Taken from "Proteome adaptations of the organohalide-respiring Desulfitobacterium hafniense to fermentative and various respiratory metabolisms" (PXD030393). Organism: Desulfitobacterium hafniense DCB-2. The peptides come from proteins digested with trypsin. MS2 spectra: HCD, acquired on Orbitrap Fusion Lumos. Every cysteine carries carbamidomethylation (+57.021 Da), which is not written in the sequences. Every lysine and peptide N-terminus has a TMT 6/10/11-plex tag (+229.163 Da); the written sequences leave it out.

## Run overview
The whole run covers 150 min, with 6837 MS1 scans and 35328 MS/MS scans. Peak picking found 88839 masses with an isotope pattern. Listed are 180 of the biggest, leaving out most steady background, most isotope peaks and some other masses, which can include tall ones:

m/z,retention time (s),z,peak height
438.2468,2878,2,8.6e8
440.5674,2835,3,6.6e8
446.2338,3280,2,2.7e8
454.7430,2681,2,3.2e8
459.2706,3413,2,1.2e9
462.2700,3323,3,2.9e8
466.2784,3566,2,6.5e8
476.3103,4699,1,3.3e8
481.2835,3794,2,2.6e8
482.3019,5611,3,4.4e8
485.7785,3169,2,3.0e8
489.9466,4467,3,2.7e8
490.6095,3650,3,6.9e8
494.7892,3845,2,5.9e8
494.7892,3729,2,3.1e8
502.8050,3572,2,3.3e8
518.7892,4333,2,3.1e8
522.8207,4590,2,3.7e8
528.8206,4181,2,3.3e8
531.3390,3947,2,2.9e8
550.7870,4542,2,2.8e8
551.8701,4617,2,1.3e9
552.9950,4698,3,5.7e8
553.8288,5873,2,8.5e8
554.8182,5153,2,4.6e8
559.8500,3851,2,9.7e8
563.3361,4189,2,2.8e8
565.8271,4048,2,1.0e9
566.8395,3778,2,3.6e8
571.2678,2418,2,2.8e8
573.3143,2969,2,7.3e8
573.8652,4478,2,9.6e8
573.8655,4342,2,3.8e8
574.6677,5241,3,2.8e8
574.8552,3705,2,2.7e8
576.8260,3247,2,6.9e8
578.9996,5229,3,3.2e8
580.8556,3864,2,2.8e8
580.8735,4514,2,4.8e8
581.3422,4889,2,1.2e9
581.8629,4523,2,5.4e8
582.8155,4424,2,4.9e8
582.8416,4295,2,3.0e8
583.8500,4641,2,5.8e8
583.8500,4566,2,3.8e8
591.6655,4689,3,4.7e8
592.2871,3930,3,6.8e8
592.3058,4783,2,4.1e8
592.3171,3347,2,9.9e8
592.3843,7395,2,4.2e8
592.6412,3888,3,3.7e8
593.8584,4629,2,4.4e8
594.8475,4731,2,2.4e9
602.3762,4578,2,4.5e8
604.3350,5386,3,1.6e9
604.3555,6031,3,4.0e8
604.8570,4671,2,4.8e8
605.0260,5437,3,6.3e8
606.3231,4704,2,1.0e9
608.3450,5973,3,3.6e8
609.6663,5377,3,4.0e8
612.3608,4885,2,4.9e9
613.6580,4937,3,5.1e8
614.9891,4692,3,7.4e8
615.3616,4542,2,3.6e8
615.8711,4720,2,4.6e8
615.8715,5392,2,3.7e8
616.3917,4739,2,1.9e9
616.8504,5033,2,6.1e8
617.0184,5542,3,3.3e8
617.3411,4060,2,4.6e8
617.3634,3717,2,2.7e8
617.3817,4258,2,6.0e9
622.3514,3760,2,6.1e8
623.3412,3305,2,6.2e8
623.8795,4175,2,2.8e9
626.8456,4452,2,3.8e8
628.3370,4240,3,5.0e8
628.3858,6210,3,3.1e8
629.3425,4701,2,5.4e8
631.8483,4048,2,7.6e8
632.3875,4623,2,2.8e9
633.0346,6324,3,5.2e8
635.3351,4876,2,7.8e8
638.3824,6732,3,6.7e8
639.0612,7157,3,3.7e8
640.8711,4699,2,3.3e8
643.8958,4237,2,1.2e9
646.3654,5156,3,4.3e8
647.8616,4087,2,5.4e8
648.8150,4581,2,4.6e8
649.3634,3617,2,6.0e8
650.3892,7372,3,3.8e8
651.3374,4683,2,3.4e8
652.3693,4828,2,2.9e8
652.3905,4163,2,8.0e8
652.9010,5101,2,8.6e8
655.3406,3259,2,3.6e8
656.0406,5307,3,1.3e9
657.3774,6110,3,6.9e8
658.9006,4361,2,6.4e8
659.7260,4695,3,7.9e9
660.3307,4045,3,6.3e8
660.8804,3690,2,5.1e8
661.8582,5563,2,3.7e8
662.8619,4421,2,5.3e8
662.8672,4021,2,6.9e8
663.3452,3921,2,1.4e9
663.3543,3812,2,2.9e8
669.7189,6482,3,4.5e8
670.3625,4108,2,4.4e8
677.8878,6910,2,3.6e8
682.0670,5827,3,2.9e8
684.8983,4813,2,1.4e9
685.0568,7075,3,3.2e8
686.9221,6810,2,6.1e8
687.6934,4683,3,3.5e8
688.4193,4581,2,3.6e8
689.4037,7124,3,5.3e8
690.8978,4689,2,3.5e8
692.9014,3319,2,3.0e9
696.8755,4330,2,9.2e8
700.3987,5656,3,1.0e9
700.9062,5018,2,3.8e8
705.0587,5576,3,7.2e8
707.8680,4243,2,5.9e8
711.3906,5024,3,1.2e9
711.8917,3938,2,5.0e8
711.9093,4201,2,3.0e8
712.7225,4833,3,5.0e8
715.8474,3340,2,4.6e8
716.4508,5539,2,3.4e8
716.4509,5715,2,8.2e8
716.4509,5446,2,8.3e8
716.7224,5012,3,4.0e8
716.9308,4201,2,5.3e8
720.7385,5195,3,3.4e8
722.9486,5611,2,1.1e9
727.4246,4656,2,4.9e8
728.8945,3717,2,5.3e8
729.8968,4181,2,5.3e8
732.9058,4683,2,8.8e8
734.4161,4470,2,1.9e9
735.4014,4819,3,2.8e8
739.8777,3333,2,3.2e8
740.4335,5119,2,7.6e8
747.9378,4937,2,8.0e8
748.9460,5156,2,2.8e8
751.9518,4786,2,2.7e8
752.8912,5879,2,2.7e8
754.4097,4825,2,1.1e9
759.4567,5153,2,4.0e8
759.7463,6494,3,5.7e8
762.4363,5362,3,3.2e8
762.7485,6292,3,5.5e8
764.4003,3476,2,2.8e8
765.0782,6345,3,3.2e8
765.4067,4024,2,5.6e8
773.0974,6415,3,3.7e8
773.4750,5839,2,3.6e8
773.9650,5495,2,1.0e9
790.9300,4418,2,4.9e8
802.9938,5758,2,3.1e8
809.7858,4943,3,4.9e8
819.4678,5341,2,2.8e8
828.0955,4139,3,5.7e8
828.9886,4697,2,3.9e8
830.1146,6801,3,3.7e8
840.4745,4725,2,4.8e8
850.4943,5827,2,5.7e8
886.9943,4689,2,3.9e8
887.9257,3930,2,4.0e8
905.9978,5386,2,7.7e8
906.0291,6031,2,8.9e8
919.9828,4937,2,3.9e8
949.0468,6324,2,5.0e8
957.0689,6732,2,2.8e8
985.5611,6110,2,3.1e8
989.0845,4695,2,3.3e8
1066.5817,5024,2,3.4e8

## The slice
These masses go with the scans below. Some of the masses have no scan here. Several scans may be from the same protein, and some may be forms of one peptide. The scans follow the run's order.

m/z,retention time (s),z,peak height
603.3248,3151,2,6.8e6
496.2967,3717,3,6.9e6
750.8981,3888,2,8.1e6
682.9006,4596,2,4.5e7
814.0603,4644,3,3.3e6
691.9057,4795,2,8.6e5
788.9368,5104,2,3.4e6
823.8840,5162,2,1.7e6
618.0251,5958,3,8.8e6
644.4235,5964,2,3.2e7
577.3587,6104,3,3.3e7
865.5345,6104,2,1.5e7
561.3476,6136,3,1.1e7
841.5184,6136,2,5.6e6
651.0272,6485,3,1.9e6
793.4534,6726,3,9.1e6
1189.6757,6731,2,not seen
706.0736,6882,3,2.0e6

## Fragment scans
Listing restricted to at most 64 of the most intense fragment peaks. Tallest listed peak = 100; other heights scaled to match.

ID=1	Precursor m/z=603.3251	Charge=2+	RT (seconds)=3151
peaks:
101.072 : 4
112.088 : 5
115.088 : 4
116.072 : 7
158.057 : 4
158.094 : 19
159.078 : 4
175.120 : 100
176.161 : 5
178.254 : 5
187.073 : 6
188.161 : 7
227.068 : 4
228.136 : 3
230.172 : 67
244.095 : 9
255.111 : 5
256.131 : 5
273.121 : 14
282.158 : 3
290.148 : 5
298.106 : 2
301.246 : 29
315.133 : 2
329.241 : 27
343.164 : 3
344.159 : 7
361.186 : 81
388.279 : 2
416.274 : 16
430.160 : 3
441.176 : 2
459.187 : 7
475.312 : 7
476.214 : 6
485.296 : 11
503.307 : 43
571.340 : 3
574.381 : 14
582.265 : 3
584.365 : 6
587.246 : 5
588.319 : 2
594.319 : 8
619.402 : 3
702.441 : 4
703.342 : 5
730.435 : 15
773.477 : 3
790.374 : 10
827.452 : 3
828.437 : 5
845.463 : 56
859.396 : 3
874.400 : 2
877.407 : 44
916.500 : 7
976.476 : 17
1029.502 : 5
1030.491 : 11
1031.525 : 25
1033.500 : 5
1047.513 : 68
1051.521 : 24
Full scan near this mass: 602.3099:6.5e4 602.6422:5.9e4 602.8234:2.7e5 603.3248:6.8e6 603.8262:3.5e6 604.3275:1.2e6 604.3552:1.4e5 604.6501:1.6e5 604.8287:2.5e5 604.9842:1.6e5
Labelled peaks:
| m/z | ion |
|---|---|
| 175.12 | y1 |
| 290.15 | y2 |
| 361.19 | y3 |
| 476.21 | y4 |
| 703.34 | y6 |
| 790.37 | y7 |
| 877.41 | y8 |
| 329.24 | b1 |
| 416.27 | b2 |
| 503.31 | b3 |
| 730.44 | b5 |
| 845.46 | b6 |
| 916.50 | b7 |
| 1031.53 | b8 |
| 158.09 | y1-17 |
| 273.12 | y2-17 |
| 344.16 | y3-17 |
| 459.19 | y4-17 |
| 587.25 | y5-17 |
| 859.40 | y8-18 |
| 485.30 | b3-18 |
| 584.37 | b4-18 |
| 827.45 | b6-18 |
| 828.44 | b6-17 |
| 301.25 | a1 |
| 388.28 | a2 |
| 475.31 | a3 |
| 702.44 | a5 |
| 594.32 | precursor-18^2 |
| 159.08 | int(DA-28) |
| 187.07 | int(DA) |
| 228.14 | int(VQ) |
| 244.10 | int(QD) |
| 315.13 | int(QDA) |
| 343.16 | int(VQD) |
| 430.16 | int(QDAD) |
| 101.07 | imm Q |
| 112.09 | imm R-17 |
| 230.17 | intact tag |
Likeliest peptide: VSSVQDADR
Probability: 99%
Source protein: ABC transporter related (Dhaf_2245, B8FSR5)

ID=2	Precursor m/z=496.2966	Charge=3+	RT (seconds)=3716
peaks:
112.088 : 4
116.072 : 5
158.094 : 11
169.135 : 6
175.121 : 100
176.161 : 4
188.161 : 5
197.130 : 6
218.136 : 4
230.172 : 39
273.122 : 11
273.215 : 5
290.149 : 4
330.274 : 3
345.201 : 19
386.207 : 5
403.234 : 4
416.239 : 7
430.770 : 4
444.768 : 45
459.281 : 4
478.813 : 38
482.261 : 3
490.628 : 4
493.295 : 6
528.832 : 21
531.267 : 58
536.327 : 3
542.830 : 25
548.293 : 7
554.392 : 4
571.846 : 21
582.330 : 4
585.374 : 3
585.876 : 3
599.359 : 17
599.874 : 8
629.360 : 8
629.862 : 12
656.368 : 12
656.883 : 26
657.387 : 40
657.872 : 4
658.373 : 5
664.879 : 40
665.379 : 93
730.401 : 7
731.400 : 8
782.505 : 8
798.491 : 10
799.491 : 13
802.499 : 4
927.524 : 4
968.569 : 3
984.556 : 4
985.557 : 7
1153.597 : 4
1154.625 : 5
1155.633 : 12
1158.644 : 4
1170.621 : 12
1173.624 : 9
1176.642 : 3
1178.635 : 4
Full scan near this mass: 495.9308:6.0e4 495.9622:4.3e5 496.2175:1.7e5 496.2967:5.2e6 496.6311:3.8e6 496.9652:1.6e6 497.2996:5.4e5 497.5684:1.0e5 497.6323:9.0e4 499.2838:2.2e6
Labelled peaks:
| m/z | ion |
|---|---|
| 175.12 | y1 |
| 290.15 | y2 |
| 403.23 | y3 |
| 599.36 | y5 |
| 478.81 | y6^2 |
| 536.33 | y7^2 |
| 571.85 | y8^2 |
| 345.20 | b1 |
| 416.24 | b2 |
| 531.27 | b3 |
| 444.77 | b4^2 |
| 493.30 | b5^2 |
| 542.83 | b6^2 |
| 656.88 | b8^2 |
| 158.09 | y1-17 |
| 273.12 | y2-17 |
| 386.21 | y3-17 |
| 582.33 | y5-17 |
| 169.14 | int(PV-28) |
| 197.13 | int(PV) |
| 554.39 | int(KPV) |
| 112.09 | imm R-17 |
| 230.17 | intact tag |
| 657.39 | b8^2 13C |
Likeliest peptide: DADKPVLDR
Probability: 99%
Source protein: ABC transporter related (Dhaf_2245, B8FSR5)

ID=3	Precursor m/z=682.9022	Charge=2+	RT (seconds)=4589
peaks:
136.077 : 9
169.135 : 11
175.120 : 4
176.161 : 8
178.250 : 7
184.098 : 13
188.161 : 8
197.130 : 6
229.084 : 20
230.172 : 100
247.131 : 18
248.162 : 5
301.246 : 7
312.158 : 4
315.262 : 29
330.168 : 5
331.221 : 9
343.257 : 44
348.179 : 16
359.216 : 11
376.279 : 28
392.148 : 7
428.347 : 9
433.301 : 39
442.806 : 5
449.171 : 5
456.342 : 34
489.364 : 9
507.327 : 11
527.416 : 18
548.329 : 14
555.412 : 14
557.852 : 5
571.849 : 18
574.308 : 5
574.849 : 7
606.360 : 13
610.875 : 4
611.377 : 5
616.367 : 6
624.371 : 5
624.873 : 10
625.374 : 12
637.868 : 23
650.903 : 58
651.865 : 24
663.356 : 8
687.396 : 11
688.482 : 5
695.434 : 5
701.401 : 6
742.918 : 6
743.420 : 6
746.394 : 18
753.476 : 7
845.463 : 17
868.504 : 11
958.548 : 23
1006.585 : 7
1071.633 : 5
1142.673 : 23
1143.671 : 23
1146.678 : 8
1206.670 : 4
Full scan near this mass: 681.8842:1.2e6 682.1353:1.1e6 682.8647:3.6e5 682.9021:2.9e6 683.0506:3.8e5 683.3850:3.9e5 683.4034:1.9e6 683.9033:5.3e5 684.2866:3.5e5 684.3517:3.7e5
Labelled peaks:
| m/z | ion |
|---|---|
| 376.28 | y1 |
| 433.30 | y2 |
| 548.33 | y3 |
| 663.36 | y4 |
| 343.26 | b1 |
| 456.34 | b2 |
| 555.41 | b3 |
| 746.39 | y5-64 |
| 845.46 | y6-64 |
| 958.55 | y7-64 |
| 753.48 | b5-64 |
| 868.50 | b6-64 |
| 315.26 | a1 |
| 428.35 | a2 |
| 527.42 | a3 |
| 650.90 | precursor-64^2 |
| 230.17 | intact tag |
Likeliest peptide: IIVM(ox)DDGK
Probability: 99%
Source protein: ABC transporter related (Dhaf_2245, B8FSR5)

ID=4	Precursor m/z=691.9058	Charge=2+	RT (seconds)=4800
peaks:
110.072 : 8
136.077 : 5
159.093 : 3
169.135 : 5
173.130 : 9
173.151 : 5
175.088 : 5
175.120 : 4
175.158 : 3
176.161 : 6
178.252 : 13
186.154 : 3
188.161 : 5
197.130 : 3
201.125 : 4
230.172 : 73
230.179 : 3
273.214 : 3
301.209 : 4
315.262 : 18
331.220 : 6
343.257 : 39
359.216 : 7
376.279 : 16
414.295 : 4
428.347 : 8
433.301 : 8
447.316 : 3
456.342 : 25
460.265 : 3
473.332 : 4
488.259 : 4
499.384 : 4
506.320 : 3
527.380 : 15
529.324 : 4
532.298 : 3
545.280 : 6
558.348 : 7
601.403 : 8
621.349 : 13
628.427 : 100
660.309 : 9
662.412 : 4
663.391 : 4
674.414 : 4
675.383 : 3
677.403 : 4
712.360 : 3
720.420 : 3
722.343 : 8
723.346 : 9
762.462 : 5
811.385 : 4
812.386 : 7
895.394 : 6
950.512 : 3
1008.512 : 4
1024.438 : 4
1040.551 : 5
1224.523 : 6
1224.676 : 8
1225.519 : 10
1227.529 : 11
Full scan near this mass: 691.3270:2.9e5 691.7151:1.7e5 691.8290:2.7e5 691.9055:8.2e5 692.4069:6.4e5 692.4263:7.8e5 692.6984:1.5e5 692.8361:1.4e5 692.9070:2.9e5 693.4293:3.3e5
Labelled peaks:
| m/z | ion |
|---|---|
| 376.28 | y1 |
| 433.30 | y2 |
| 663.39 | y4 |
| 762.46 | y5 |
| 1040.55 | y7 |
| 343.26 | b1 |
| 506.32 | b2 |
| 621.35 | b3 |
| 720.42 | b4 |
| 950.51 | b6 |
| 315.26 | a1 |
| 136.08 | imm Y |
| 230.17 | intact tag |
Likeliest peptide: LYDVTEGK
Probability: 99%
Source protein: ABC transporter related (Dhaf_2245, B8FSR5)

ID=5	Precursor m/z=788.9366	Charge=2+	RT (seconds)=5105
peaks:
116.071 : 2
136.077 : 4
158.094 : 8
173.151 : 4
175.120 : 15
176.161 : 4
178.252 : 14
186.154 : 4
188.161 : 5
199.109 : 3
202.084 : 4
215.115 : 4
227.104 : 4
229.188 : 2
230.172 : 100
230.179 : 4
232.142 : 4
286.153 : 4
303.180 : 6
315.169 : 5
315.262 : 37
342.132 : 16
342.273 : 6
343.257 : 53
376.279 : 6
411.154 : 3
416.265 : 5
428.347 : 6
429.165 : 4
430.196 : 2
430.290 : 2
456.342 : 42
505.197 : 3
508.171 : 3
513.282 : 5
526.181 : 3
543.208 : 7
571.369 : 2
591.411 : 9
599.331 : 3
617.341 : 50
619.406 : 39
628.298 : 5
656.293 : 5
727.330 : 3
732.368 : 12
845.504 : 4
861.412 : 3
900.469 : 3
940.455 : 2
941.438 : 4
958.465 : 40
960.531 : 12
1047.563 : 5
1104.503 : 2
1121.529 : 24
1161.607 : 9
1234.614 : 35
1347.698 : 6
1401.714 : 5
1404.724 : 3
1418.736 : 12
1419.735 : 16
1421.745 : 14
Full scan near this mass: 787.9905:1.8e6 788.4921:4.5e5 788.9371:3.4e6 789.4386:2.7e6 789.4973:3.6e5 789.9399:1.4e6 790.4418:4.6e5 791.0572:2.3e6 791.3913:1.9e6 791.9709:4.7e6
Labelled peaks:
| m/z | ion |
|---|---|
| 175.12 | y1 |
| 232.14 | y2 |
| 303.18 | y3 |
| 416.27 | y4 |
| 617.34 | y6 |
| 732.37 | y7 |
| 861.41 | y8 |
| 958.47 | y9 |
| 1121.53 | y10 |
| 1234.61 | y11 |
| 343.26 | b1 |
| 456.34 | b2 |
| 619.41 | b3 |
| 845.50 | b5 |
| 960.53 | b6 |
| 1047.56 | b7 |
| 1161.61 | b8 |
| 158.09 | y1-17 |
| 215.12 | y2-17 |
| 286.15 | y3-17 |
| 513.28 | y5-17 |
| 599.33 | y6-18 |
| 940.46 | y9-18 |
| 941.44 | y9-17 |
| 1104.50 | y10-17 |
| 315.26 | a1 |
| 428.35 | a2 |
| 591.41 | a3 |
| 199.11 | int(PE-28) |
| 202.08 | int(SN) |
| 227.10 | int(PE) |
| 315.17 | int(SNL) |
| 342.13 | int(PED) |
| 429.17 | int(PEDS) |
| 430.20 | int(DSNL) |
| 505.20 | int(YPED) |
| 543.21 | int(PEDSN) |
| 656.29 | int(PEDSNL) |
| 136.08 | imm Y |
| 230.17 | intact tag |
Likeliest peptide: ILYPEDSNLAGR
Probability: 99%
Source protein: Alpha-1,4 glucan phosphorylase (Dhaf_3199, B8G1G6)

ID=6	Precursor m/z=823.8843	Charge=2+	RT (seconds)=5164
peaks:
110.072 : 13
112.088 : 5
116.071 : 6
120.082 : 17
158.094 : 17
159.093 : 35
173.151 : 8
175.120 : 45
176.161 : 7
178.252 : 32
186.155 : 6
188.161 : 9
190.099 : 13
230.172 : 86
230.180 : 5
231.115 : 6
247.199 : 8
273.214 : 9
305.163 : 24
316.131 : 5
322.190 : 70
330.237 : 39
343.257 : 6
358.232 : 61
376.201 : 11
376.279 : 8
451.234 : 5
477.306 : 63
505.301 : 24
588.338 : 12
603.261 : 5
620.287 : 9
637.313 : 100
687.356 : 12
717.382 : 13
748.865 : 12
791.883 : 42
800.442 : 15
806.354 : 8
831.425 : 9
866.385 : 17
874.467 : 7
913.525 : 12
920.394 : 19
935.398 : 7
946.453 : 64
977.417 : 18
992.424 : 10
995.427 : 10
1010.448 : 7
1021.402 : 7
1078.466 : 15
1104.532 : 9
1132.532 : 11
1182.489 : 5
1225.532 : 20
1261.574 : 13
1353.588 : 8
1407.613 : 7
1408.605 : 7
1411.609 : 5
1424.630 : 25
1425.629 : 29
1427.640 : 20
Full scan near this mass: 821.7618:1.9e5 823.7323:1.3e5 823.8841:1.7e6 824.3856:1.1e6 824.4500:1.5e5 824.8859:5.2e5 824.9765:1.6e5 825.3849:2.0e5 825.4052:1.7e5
Labelled peaks:
| m/z | ion |
|---|---|
| 175.12 | y1 |
| 322.19 | y2 |
| 451.23 | y3 |
| 637.31 | y4 |
| 866.39 | y6 |
| 995.43 | y7 |
| 358.23 | b1 |
| 505.30 | b2 |
| 1010.45 | b6 |
| 158.09 | y1-17 |
| 305.16 | y2-17 |
| 620.29 | y4-17 |
| 977.42 | y7-18 |
| 1078.47 | y8-64 |
| 1225.53 | y9-64 |
| 588.34 | b3-64 |
| 717.38 | b4-64 |
| 831.43 | b5-64 |
| 946.45 | b6-64 |
| 1132.53 | b7-64 |
| 1261.57 | b8-64 |
| 330.24 | a1 |
| 477.31 | a2 |
| 791.88 | precursor-64^2 |
| 316.13 | int(WE) |
| 112.09 | imm R-17 |
| 120.08 | imm F |
| 159.09 | imm W |
| 230.17 | intact tag |
Likeliest peptide: QFM(ox)ENDWEFR
Probability: 99%
Source protein: Alpha-1,4 glucan phosphorylase (Dhaf_3199, B8G1G6)

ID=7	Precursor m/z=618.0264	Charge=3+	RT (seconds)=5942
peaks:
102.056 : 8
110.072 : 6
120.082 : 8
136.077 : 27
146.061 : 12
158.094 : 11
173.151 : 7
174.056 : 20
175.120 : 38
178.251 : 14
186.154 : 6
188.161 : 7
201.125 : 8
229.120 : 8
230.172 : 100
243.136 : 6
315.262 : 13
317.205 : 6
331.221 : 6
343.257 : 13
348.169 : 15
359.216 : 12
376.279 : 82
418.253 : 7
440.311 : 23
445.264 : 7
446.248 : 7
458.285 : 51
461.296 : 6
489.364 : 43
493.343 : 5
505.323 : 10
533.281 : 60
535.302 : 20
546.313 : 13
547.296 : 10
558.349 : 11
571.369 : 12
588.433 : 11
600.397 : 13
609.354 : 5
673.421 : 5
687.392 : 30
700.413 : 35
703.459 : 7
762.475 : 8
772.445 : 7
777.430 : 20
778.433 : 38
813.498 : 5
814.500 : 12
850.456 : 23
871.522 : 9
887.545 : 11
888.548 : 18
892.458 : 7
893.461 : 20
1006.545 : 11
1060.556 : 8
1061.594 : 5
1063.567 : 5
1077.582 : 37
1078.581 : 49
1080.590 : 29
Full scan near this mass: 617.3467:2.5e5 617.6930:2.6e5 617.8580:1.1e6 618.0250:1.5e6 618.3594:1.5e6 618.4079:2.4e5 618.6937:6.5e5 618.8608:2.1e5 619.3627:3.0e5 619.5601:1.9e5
Labelled peaks:
| m/z | ion |
|---|---|
| 376.28 | y1 |
| 489.36 | y2 |
| 588.43 | y3 |
| 703.46 | y4 |
| 331.22 | b1 |
| 445.26 | b2 |
| 558.35 | b3 |
| 687.39 | b4 |
| 850.46 | b5 |
| 1060.56 | b7-18 |
| 102.06 | imm E |
| 136.08 | imm Y |
| 230.17 | intact tag |
Likeliest peptide: TNLEYVEADVLK
Probability: 99%
Source protein: Pyrimidine-nucleoside phosphorylase (Dhaf_3447, B8FPN3)

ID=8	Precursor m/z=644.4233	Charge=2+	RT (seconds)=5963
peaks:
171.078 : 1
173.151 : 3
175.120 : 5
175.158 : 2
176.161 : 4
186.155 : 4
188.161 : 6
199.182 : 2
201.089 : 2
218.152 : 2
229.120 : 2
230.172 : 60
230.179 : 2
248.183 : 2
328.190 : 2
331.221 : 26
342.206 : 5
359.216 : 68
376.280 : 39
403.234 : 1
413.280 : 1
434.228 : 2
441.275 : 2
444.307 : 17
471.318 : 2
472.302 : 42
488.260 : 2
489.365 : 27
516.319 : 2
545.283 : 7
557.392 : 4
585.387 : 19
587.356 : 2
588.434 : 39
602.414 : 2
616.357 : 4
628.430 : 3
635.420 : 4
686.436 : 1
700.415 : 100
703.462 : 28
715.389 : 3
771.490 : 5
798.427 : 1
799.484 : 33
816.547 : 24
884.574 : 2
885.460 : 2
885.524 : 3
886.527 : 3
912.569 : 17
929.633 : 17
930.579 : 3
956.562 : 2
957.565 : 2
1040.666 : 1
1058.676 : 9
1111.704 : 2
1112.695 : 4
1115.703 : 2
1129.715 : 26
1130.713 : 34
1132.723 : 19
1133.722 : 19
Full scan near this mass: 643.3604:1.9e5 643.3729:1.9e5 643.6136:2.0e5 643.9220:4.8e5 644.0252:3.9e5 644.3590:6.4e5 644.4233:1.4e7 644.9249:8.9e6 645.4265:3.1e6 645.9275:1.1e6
Labelled peaks:
| m/z | ion |
|---|---|
| 376.28 | y1 |
| 489.37 | y2 |
| 588.43 | y3 |
| 703.46 | y4 |
| 816.55 | y5 |
| 929.63 | y6 |
| 359.22 | b1 |
| 472.30 | b2 |
| 585.39 | b3 |
| 700.42 | b4 |
| 799.48 | b5 |
| 912.57 | b6 |
| 686.44 | y4-17 |
| 331.22 | a1 |
| 444.31 | a2 |
| 557.39 | a3 |
| 771.49 | a5 |
| 884.57 | a6 |
| 635.42 | precursor-18^2 |
| 229.12 | int(ID) |
| 328.19 | int(IDV) |
| 342.21 | int(IID) |
| 441.28 | int(IIDV) |
| 230.17 | intact tag |
Likeliest peptide: EIIDVLK
Probability: 99%
Source protein: Pyrimidine-nucleoside phosphorylase (Dhaf_3447, B8FPN3)

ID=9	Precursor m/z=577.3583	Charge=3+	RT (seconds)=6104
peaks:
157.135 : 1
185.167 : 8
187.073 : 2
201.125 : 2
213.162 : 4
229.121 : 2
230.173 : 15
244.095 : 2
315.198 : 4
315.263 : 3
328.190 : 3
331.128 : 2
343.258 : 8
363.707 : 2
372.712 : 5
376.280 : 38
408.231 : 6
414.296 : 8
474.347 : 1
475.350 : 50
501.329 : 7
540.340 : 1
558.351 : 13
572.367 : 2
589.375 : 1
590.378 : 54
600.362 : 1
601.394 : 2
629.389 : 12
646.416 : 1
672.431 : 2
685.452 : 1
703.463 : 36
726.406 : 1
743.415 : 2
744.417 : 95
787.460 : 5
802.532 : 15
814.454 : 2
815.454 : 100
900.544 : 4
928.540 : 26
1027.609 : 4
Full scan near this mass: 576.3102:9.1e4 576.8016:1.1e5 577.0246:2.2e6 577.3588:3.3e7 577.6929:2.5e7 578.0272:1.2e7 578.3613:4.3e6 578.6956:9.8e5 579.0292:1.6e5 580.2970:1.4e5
Labelled peaks:
| m/z | ion |
|---|---|
| 376.28 | y1 |
| 475.35 | y2 |
| 590.38 | y3 |
| 703.46 | y4 |
| 802.53 | y5 |
| 343.26 | b1 |
| 414.30 | b2 |
| 501.33 | b3 |
| 558.35 | b4 |
| 629.39 | b5 |
| 744.42 | b6 |
| 815.45 | b7 |
| 928.54 | b8 |
| 1027.61 | b9 |
| 572.37 | y3-18 |
| 685.45 | y4-18 |
| 540.34 | b4-18 |
| 726.41 | b6-18 |
| 315.26 | a1 |
| 601.39 | a5 |
| 787.46 | a7 |
| 900.54 | a8 |
| 185.17 | int(IV-28) |
| 187.07 | int(AD) |
| 201.13 | int(LD-28) |
| 213.16 | int(IV) |
| 229.12 | int(LD) |
| 244.10 | int(GAD) |
| 328.19 | int(VLD) |
| 331.13 | int(SGAD) |
| 230.17 | intact tag |
Likeliest peptide: IASGADAIVLDVK
Probability: 99%
Source protein: Pyrimidine-nucleoside phosphorylase (Dhaf_3447, B8FPN3)

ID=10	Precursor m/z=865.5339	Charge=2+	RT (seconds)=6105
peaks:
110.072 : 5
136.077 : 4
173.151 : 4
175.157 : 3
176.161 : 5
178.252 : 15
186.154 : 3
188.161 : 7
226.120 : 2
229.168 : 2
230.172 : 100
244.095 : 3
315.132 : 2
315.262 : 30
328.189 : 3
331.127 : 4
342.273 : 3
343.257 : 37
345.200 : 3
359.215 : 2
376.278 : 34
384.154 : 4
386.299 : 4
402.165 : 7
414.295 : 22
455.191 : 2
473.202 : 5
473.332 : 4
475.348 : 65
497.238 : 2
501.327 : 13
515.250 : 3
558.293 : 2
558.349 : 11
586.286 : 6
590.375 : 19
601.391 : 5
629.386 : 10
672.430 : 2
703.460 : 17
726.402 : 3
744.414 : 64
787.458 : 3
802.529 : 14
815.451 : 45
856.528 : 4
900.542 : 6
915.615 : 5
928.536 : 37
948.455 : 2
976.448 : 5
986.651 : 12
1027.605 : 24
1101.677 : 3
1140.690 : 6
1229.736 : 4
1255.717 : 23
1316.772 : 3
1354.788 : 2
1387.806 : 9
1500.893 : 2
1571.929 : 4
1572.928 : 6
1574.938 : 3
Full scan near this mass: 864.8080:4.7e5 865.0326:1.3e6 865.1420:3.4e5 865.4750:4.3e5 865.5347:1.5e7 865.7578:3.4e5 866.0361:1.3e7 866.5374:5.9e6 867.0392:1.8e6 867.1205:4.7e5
Same neutral mass as scan 9, in a different charge state and at about the same time. Shared peaks include scan 9's b7, b8, b9, y1, y2, y3, y4 and y5.
Labelled peaks:
| m/z | ion |
|---|---|
| 376.28 | y1 |
| 475.35 | y2 |
| 590.38 | y3 |
| 703.46 | y4 |
| 802.53 | y5 |
| 915.62 | y6 |
| 986.65 | y7 |
| 1101.68 | y8 |
| 1229.74 | y10 |
| 1316.77 | y11 |
| 1387.81 | y12 |
| 343.26 | b1 |
| 414.30 | b2 |
| 501.33 | b3 |
| 558.35 | b4 |
| 629.39 | b5 |
| 744.41 | b6 |
| 815.45 | b7 |
| 928.54 | b8 |
| 1027.61 | b9 |
| 1140.69 | b10 |
| 1255.72 | b11 |
| 1354.79 | b12 |
| 726.40 | b6-18 |
| 315.26 | a1 |
| 386.30 | a2 |
| 473.33 | a3 |
| 601.39 | a5 |
| 787.46 | a7 |
| 900.54 | a8 |
| 856.53 | precursor-18^2 |
| 244.10 | int(GAD) |
| 315.13 | int(GADA) |
| 328.19 | int(VLD) |
| 331.13 | int(SGAD) |
| 230.17 | intact tag |
Likeliest peptide: IASGADAIVLDVK
Probability: 99%
Source protein: Pyrimidine-nucleoside phosphorylase (Dhaf_3447, B8FPN3)

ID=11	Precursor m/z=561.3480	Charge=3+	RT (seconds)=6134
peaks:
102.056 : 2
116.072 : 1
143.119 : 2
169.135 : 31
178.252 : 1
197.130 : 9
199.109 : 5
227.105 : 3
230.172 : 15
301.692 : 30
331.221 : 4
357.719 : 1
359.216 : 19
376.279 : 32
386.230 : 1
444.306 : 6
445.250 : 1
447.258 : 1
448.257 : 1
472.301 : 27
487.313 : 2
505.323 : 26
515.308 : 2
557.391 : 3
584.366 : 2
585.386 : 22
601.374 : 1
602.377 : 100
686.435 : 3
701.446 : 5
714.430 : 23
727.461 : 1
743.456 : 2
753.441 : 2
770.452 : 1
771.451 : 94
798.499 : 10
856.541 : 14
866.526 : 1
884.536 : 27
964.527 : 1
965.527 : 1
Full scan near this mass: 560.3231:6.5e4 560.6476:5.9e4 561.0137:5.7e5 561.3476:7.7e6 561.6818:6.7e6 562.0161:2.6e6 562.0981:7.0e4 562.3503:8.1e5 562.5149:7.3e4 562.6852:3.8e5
Labelled peaks:
| m/z | ion |
|---|---|
| 376.28 | y1 |
| 505.32 | y2 |
| 602.38 | y3 |
| 301.69 | y3^2 |
| 701.45 | y4 |
| 798.50 | y5 |
| 359.22 | b1 |
| 472.30 | b2 |
| 585.39 | b3 |
| 714.43 | b4 |
| 771.45 | b5 |
| 884.54 | b6 |
| 487.31 | y2-18 |
| 584.37 | y3-18 |
| 753.44 | b5-18 |
| 866.53 | b6-18 |
| 331.22 | a1 |
| 444.31 | a2 |
| 557.39 | a3 |
| 686.44 | a4 |
| 743.46 | a5 |
| 856.54 | a6 |
| 169.14 | int(PV-28) |
| 197.13 | int(PV) |
| 199.11 | int(PE-28) |
| 227.11 | int(PE) |
| 102.06 | imm E |
| 230.17 | intact tag |
Likeliest peptide: EILEGIPVPEK
Probability: 99%
Source protein: Geranylgeranyl pyrophosphate synthase-like protein (Dhaf_0098, B8FY62)

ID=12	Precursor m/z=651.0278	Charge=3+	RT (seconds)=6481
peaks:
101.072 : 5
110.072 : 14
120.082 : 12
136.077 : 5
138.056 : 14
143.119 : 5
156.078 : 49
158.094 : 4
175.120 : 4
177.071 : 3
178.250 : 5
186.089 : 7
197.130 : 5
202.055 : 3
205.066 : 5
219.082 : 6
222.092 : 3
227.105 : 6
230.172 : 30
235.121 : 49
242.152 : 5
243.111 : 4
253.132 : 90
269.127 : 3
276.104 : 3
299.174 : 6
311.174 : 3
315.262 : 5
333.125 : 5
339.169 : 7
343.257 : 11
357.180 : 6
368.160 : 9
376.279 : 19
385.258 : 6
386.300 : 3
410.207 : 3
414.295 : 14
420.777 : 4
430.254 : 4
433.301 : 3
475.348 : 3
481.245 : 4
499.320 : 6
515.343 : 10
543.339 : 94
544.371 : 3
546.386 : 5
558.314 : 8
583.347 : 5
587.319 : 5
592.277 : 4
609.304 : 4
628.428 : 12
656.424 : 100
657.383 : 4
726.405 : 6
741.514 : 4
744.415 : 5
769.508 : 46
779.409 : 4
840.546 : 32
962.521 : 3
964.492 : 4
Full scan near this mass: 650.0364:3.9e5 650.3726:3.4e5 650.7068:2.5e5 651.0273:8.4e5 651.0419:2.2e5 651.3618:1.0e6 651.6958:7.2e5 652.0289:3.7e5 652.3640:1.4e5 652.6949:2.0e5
Labelled peaks:
| m/z | ion |
|---|---|
| 156.08 | y1 |
| 253.13 | y2 |
| 368.16 | y3 |
| 481.25 | y4 |
| 609.30 | y5 |
| 779.41 | y7 |
| 964.49 | y9 |
| 343.26 | b1 |
| 414.30 | b2 |
| 543.34 | b3 |
| 656.42 | b4 |
| 769.51 | b5 |
| 840.55 | b6 |
| 235.12 | y2-18 |
| 592.28 | y5-17 |
| 315.26 | a1 |
| 386.30 | a2 |
| 515.34 | a3 |
| 628.43 | a4 |
| 741.51 | a5 |
| 158.09 | int(GQ-28) |
| 177.07 | int(M(ox)G-28) |
| 186.09 | int(GQ) |
| 205.07 | int(M(ox)G) |
| 219.08 | int(AM(ox)) |
| 242.15 | int(IQ) |
| 243.11 | int(GQG) |
| 276.10 | int(AM(ox)G) |
| 299.17 | int(QGI) |
| 333.13 | int(M(ox)GQ) |
| 357.18 | int(QID) |
| 101.07 | imm Q |
| 110.07 | imm H |
| 230.17 | intact tag |
Likeliest peptide: LAEIIAM(ox)GQGIQIDPH
Probability: 99%
Source protein: Alpha-1,4 glucan phosphorylase (Dhaf_3199, B8G1G6)

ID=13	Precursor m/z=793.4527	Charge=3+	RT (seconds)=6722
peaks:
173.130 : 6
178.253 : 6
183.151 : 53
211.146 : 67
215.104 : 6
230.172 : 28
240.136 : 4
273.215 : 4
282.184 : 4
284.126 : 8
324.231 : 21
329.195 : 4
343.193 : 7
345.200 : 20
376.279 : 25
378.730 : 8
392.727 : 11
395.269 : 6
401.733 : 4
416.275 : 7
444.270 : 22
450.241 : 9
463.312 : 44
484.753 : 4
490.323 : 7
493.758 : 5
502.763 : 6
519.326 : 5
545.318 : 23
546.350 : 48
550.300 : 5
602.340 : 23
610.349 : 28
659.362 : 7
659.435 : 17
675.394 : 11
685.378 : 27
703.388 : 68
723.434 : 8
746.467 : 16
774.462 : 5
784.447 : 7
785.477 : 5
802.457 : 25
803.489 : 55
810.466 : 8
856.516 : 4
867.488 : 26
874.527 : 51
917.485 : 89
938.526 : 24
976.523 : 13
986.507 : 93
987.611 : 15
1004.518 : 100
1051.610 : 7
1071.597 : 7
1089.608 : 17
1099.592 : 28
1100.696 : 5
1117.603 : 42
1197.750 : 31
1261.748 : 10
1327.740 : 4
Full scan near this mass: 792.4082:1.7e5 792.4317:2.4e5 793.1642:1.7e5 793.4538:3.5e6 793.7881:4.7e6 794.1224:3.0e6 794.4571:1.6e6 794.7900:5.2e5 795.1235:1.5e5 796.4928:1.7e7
Labelled peaks:
| m/z | ion |
|---|---|
| 376.28 | y1 |
| 463.31 | y2 |
| 610.35 | y3 |
| 723.43 | y4 |
| 810.47 | y5 |
| 867.49 | y6 |
| 938.53 | y7 |
| 1051.61 | y8 |
| 1261.75 | y10 |
| 345.20 | b1 |
| 444.27 | b2 |
| 545.32 | b3 |
| 602.34 | b4 |
| 703.39 | b5 |
| 802.46 | b6 |
| 917.49 | b7 |
| 1004.52 | b8 |
| 1117.60 | b9 |
| 1327.74 | b11 |
| 546.35 | y3-64 |
| 659.44 | y4-64 |
| 746.47 | y5-64 |
| 803.49 | y6-64 |
| 874.53 | y7-64 |
| 987.61 | y8-64 |
| 1100.70 | y9-64 |
| 1197.75 | y10-64 |
| 685.38 | b5-18 |
| 784.45 | b6-18 |
| 986.51 | b8-18 |
| 1099.59 | b9-18 |
| 416.28 | a2 |
| 675.39 | a5 |
| 774.46 | a6 |
| 976.52 | a8 |
| 1089.61 | a9 |
| 183.15 | int(IP-28) |
| 211.15 | int(IP) |
| 215.10 | int(VD) |
| 324.23 | int(IPL) |
| 395.27 | int(PLIA) |
| 230.17 | intact tag |
Likeliest peptide: DVTGTVDSIPLIAGSIM(ox)SK
Probability: 99%
Source protein: Pyrimidine-nucleoside phosphorylase (Dhaf_3447, B8FPN3)

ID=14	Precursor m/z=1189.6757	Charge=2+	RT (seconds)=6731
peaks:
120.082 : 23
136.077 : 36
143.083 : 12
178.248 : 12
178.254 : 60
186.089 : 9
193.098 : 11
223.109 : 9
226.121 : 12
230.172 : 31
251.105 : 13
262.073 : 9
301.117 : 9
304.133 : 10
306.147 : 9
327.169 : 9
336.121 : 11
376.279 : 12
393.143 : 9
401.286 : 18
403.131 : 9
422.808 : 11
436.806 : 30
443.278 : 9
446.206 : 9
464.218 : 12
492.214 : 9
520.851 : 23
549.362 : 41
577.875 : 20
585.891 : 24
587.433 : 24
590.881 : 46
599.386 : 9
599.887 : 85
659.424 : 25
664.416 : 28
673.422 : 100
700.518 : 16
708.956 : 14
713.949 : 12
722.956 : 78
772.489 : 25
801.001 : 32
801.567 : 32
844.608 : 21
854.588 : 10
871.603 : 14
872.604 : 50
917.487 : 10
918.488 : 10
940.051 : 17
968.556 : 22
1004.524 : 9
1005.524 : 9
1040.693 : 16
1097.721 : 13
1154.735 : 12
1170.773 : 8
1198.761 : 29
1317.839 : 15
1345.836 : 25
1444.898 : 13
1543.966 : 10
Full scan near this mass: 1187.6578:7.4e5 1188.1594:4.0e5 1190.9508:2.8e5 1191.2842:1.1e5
The same neutral mass as scan 13, in a different charge state and at about the same time. Recurring here: that scan's b7, b8 and y1.
Labelled peaks:
| m/z | ion |
|---|---|
| 376.28 | y1 |
| 917.49 | b7 |
| 1004.52 | b8 |
| 230.17 | intact tag |
| 918.49 | b7 13C |
| 1005.52 | b8 13C |
Likeliest peptide: DVTGTVDSIPLIAGSIM(ox)SK
Probability: 60%
Source protein: Pyrimidine-nucleoside phosphorylase (Dhaf_3447, B8FPN3), if the peptide is right

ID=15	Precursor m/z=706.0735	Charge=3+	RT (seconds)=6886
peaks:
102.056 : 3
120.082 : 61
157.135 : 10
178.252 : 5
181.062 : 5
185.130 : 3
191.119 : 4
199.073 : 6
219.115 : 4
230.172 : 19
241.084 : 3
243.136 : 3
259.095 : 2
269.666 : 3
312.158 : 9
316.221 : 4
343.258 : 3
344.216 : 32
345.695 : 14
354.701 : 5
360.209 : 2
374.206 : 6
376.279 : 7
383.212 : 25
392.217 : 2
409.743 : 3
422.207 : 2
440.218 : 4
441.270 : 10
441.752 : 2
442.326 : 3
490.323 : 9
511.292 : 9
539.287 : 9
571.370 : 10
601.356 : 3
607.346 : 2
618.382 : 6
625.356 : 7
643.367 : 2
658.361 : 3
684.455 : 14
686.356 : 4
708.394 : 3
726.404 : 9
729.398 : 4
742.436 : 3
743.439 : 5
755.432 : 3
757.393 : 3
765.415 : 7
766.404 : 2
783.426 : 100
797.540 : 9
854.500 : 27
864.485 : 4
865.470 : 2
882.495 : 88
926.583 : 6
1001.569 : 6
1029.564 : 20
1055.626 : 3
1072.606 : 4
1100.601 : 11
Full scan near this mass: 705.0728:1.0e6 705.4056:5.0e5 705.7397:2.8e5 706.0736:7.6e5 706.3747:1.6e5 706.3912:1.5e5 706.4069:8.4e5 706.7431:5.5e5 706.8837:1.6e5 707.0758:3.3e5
Labelled peaks:
| m/z | ion |
|---|---|
| 376.28 | y1 |
| 490.32 | y2 |
| 618.38 | y3 |
| 343.26 | b1 |
| 442.33 | b2 |
| 571.37 | b3 |
| 684.46 | b4 |
| 797.54 | b5 |
| 926.58 | b6 |
| 1055.63 | b7 |
| 601.36 | y3-17 |
| 102.06 | imm E |
| 230.17 | intact tag |
Likeliest peptide: IVELLEEESNLQNK
Probability: 90%
Source protein: ABC transporter related (Dhaf_2245, B8FSR5)

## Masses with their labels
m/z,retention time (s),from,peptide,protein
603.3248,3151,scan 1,VSSVQDADR,ABC transporter related (B8FSR5)
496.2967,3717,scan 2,DADKPVLDR,ABC transporter related (B8FSR5)
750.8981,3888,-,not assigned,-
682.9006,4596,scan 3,IIVM(ox)DDGK,ABC transporter related (B8FSR5)
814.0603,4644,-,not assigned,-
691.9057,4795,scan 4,LYDVTEGK,ABC transporter related (B8FSR5)
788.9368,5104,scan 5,ILYPEDSNLAGR,"Alpha-1,4 glucan phosphorylase (B8G1G6)"
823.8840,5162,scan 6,QFM(ox)ENDWEFR,"Alpha-1,4 glucan phosphorylase (B8G1G6)"
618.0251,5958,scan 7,TNLEYVEADVLK,Pyrimidine-nucleoside phosphorylase (B8FPN3)
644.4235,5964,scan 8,EIIDVLK,Pyrimidine-nucleoside phosphorylase (B8FPN3)
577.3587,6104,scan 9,IASGADAIVLDVK,Pyrimidine-nucleoside phosphorylase (B8FPN3)
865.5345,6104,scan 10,IASGADAIVLDVK,Pyrimidine-nucleoside phosphorylase (B8FPN3)
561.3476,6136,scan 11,EILEGIPVPEK,Geranylgeranyl pyrophosphate synthase-like protein (B8FY62)
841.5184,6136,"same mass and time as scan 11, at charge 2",EILEGIPVPEK,Geranylgeranyl pyrophosphate synthase-like protein (B8FY62)
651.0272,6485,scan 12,LAEIIAM(ox)GQGIQIDPH,"Alpha-1,4 glucan phosphorylase (B8G1G6)"
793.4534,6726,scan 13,DVTGTVDSIPLIAGSIM(ox)SK,Pyrimidine-nucleoside phosphorylase (B8FPN3)
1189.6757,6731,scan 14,DVTGTVDSIPLIAGSIM(ox)SK (uncertain),"Pyrimidine-nucleoside phosphorylase (B8FPN3), if the peptide is right"
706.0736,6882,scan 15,IVELLEEESNLQNK,ABC transporter related (B8FSR5)

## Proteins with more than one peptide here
- Scans 1, 2, 3, 4 and 15: 5 peptides of ABC transporter related (Dhaf_2245, B8FSR5). These scans cover residues 313-326, 350-358, 389-396 and 535-551 of its 582 residues.
- Scans 5, 6 and 12: 3 peptides of Alpha-1,4 glucan phosphorylase (Dhaf_3199, B8G1G6). These scans cover residues 266-277, 522-537 and 727-736 of its 811 residues.
- Scans 7, 8, 9, 10 and 13: 4 peptides of Pyrimidine-nucleoside phosphorylase (Dhaf_3447, B8FPN3). These scans cover residues 169-187, 189-201, 255-261 and 399-410 of its 430 residues. Scan 14 may belong here too.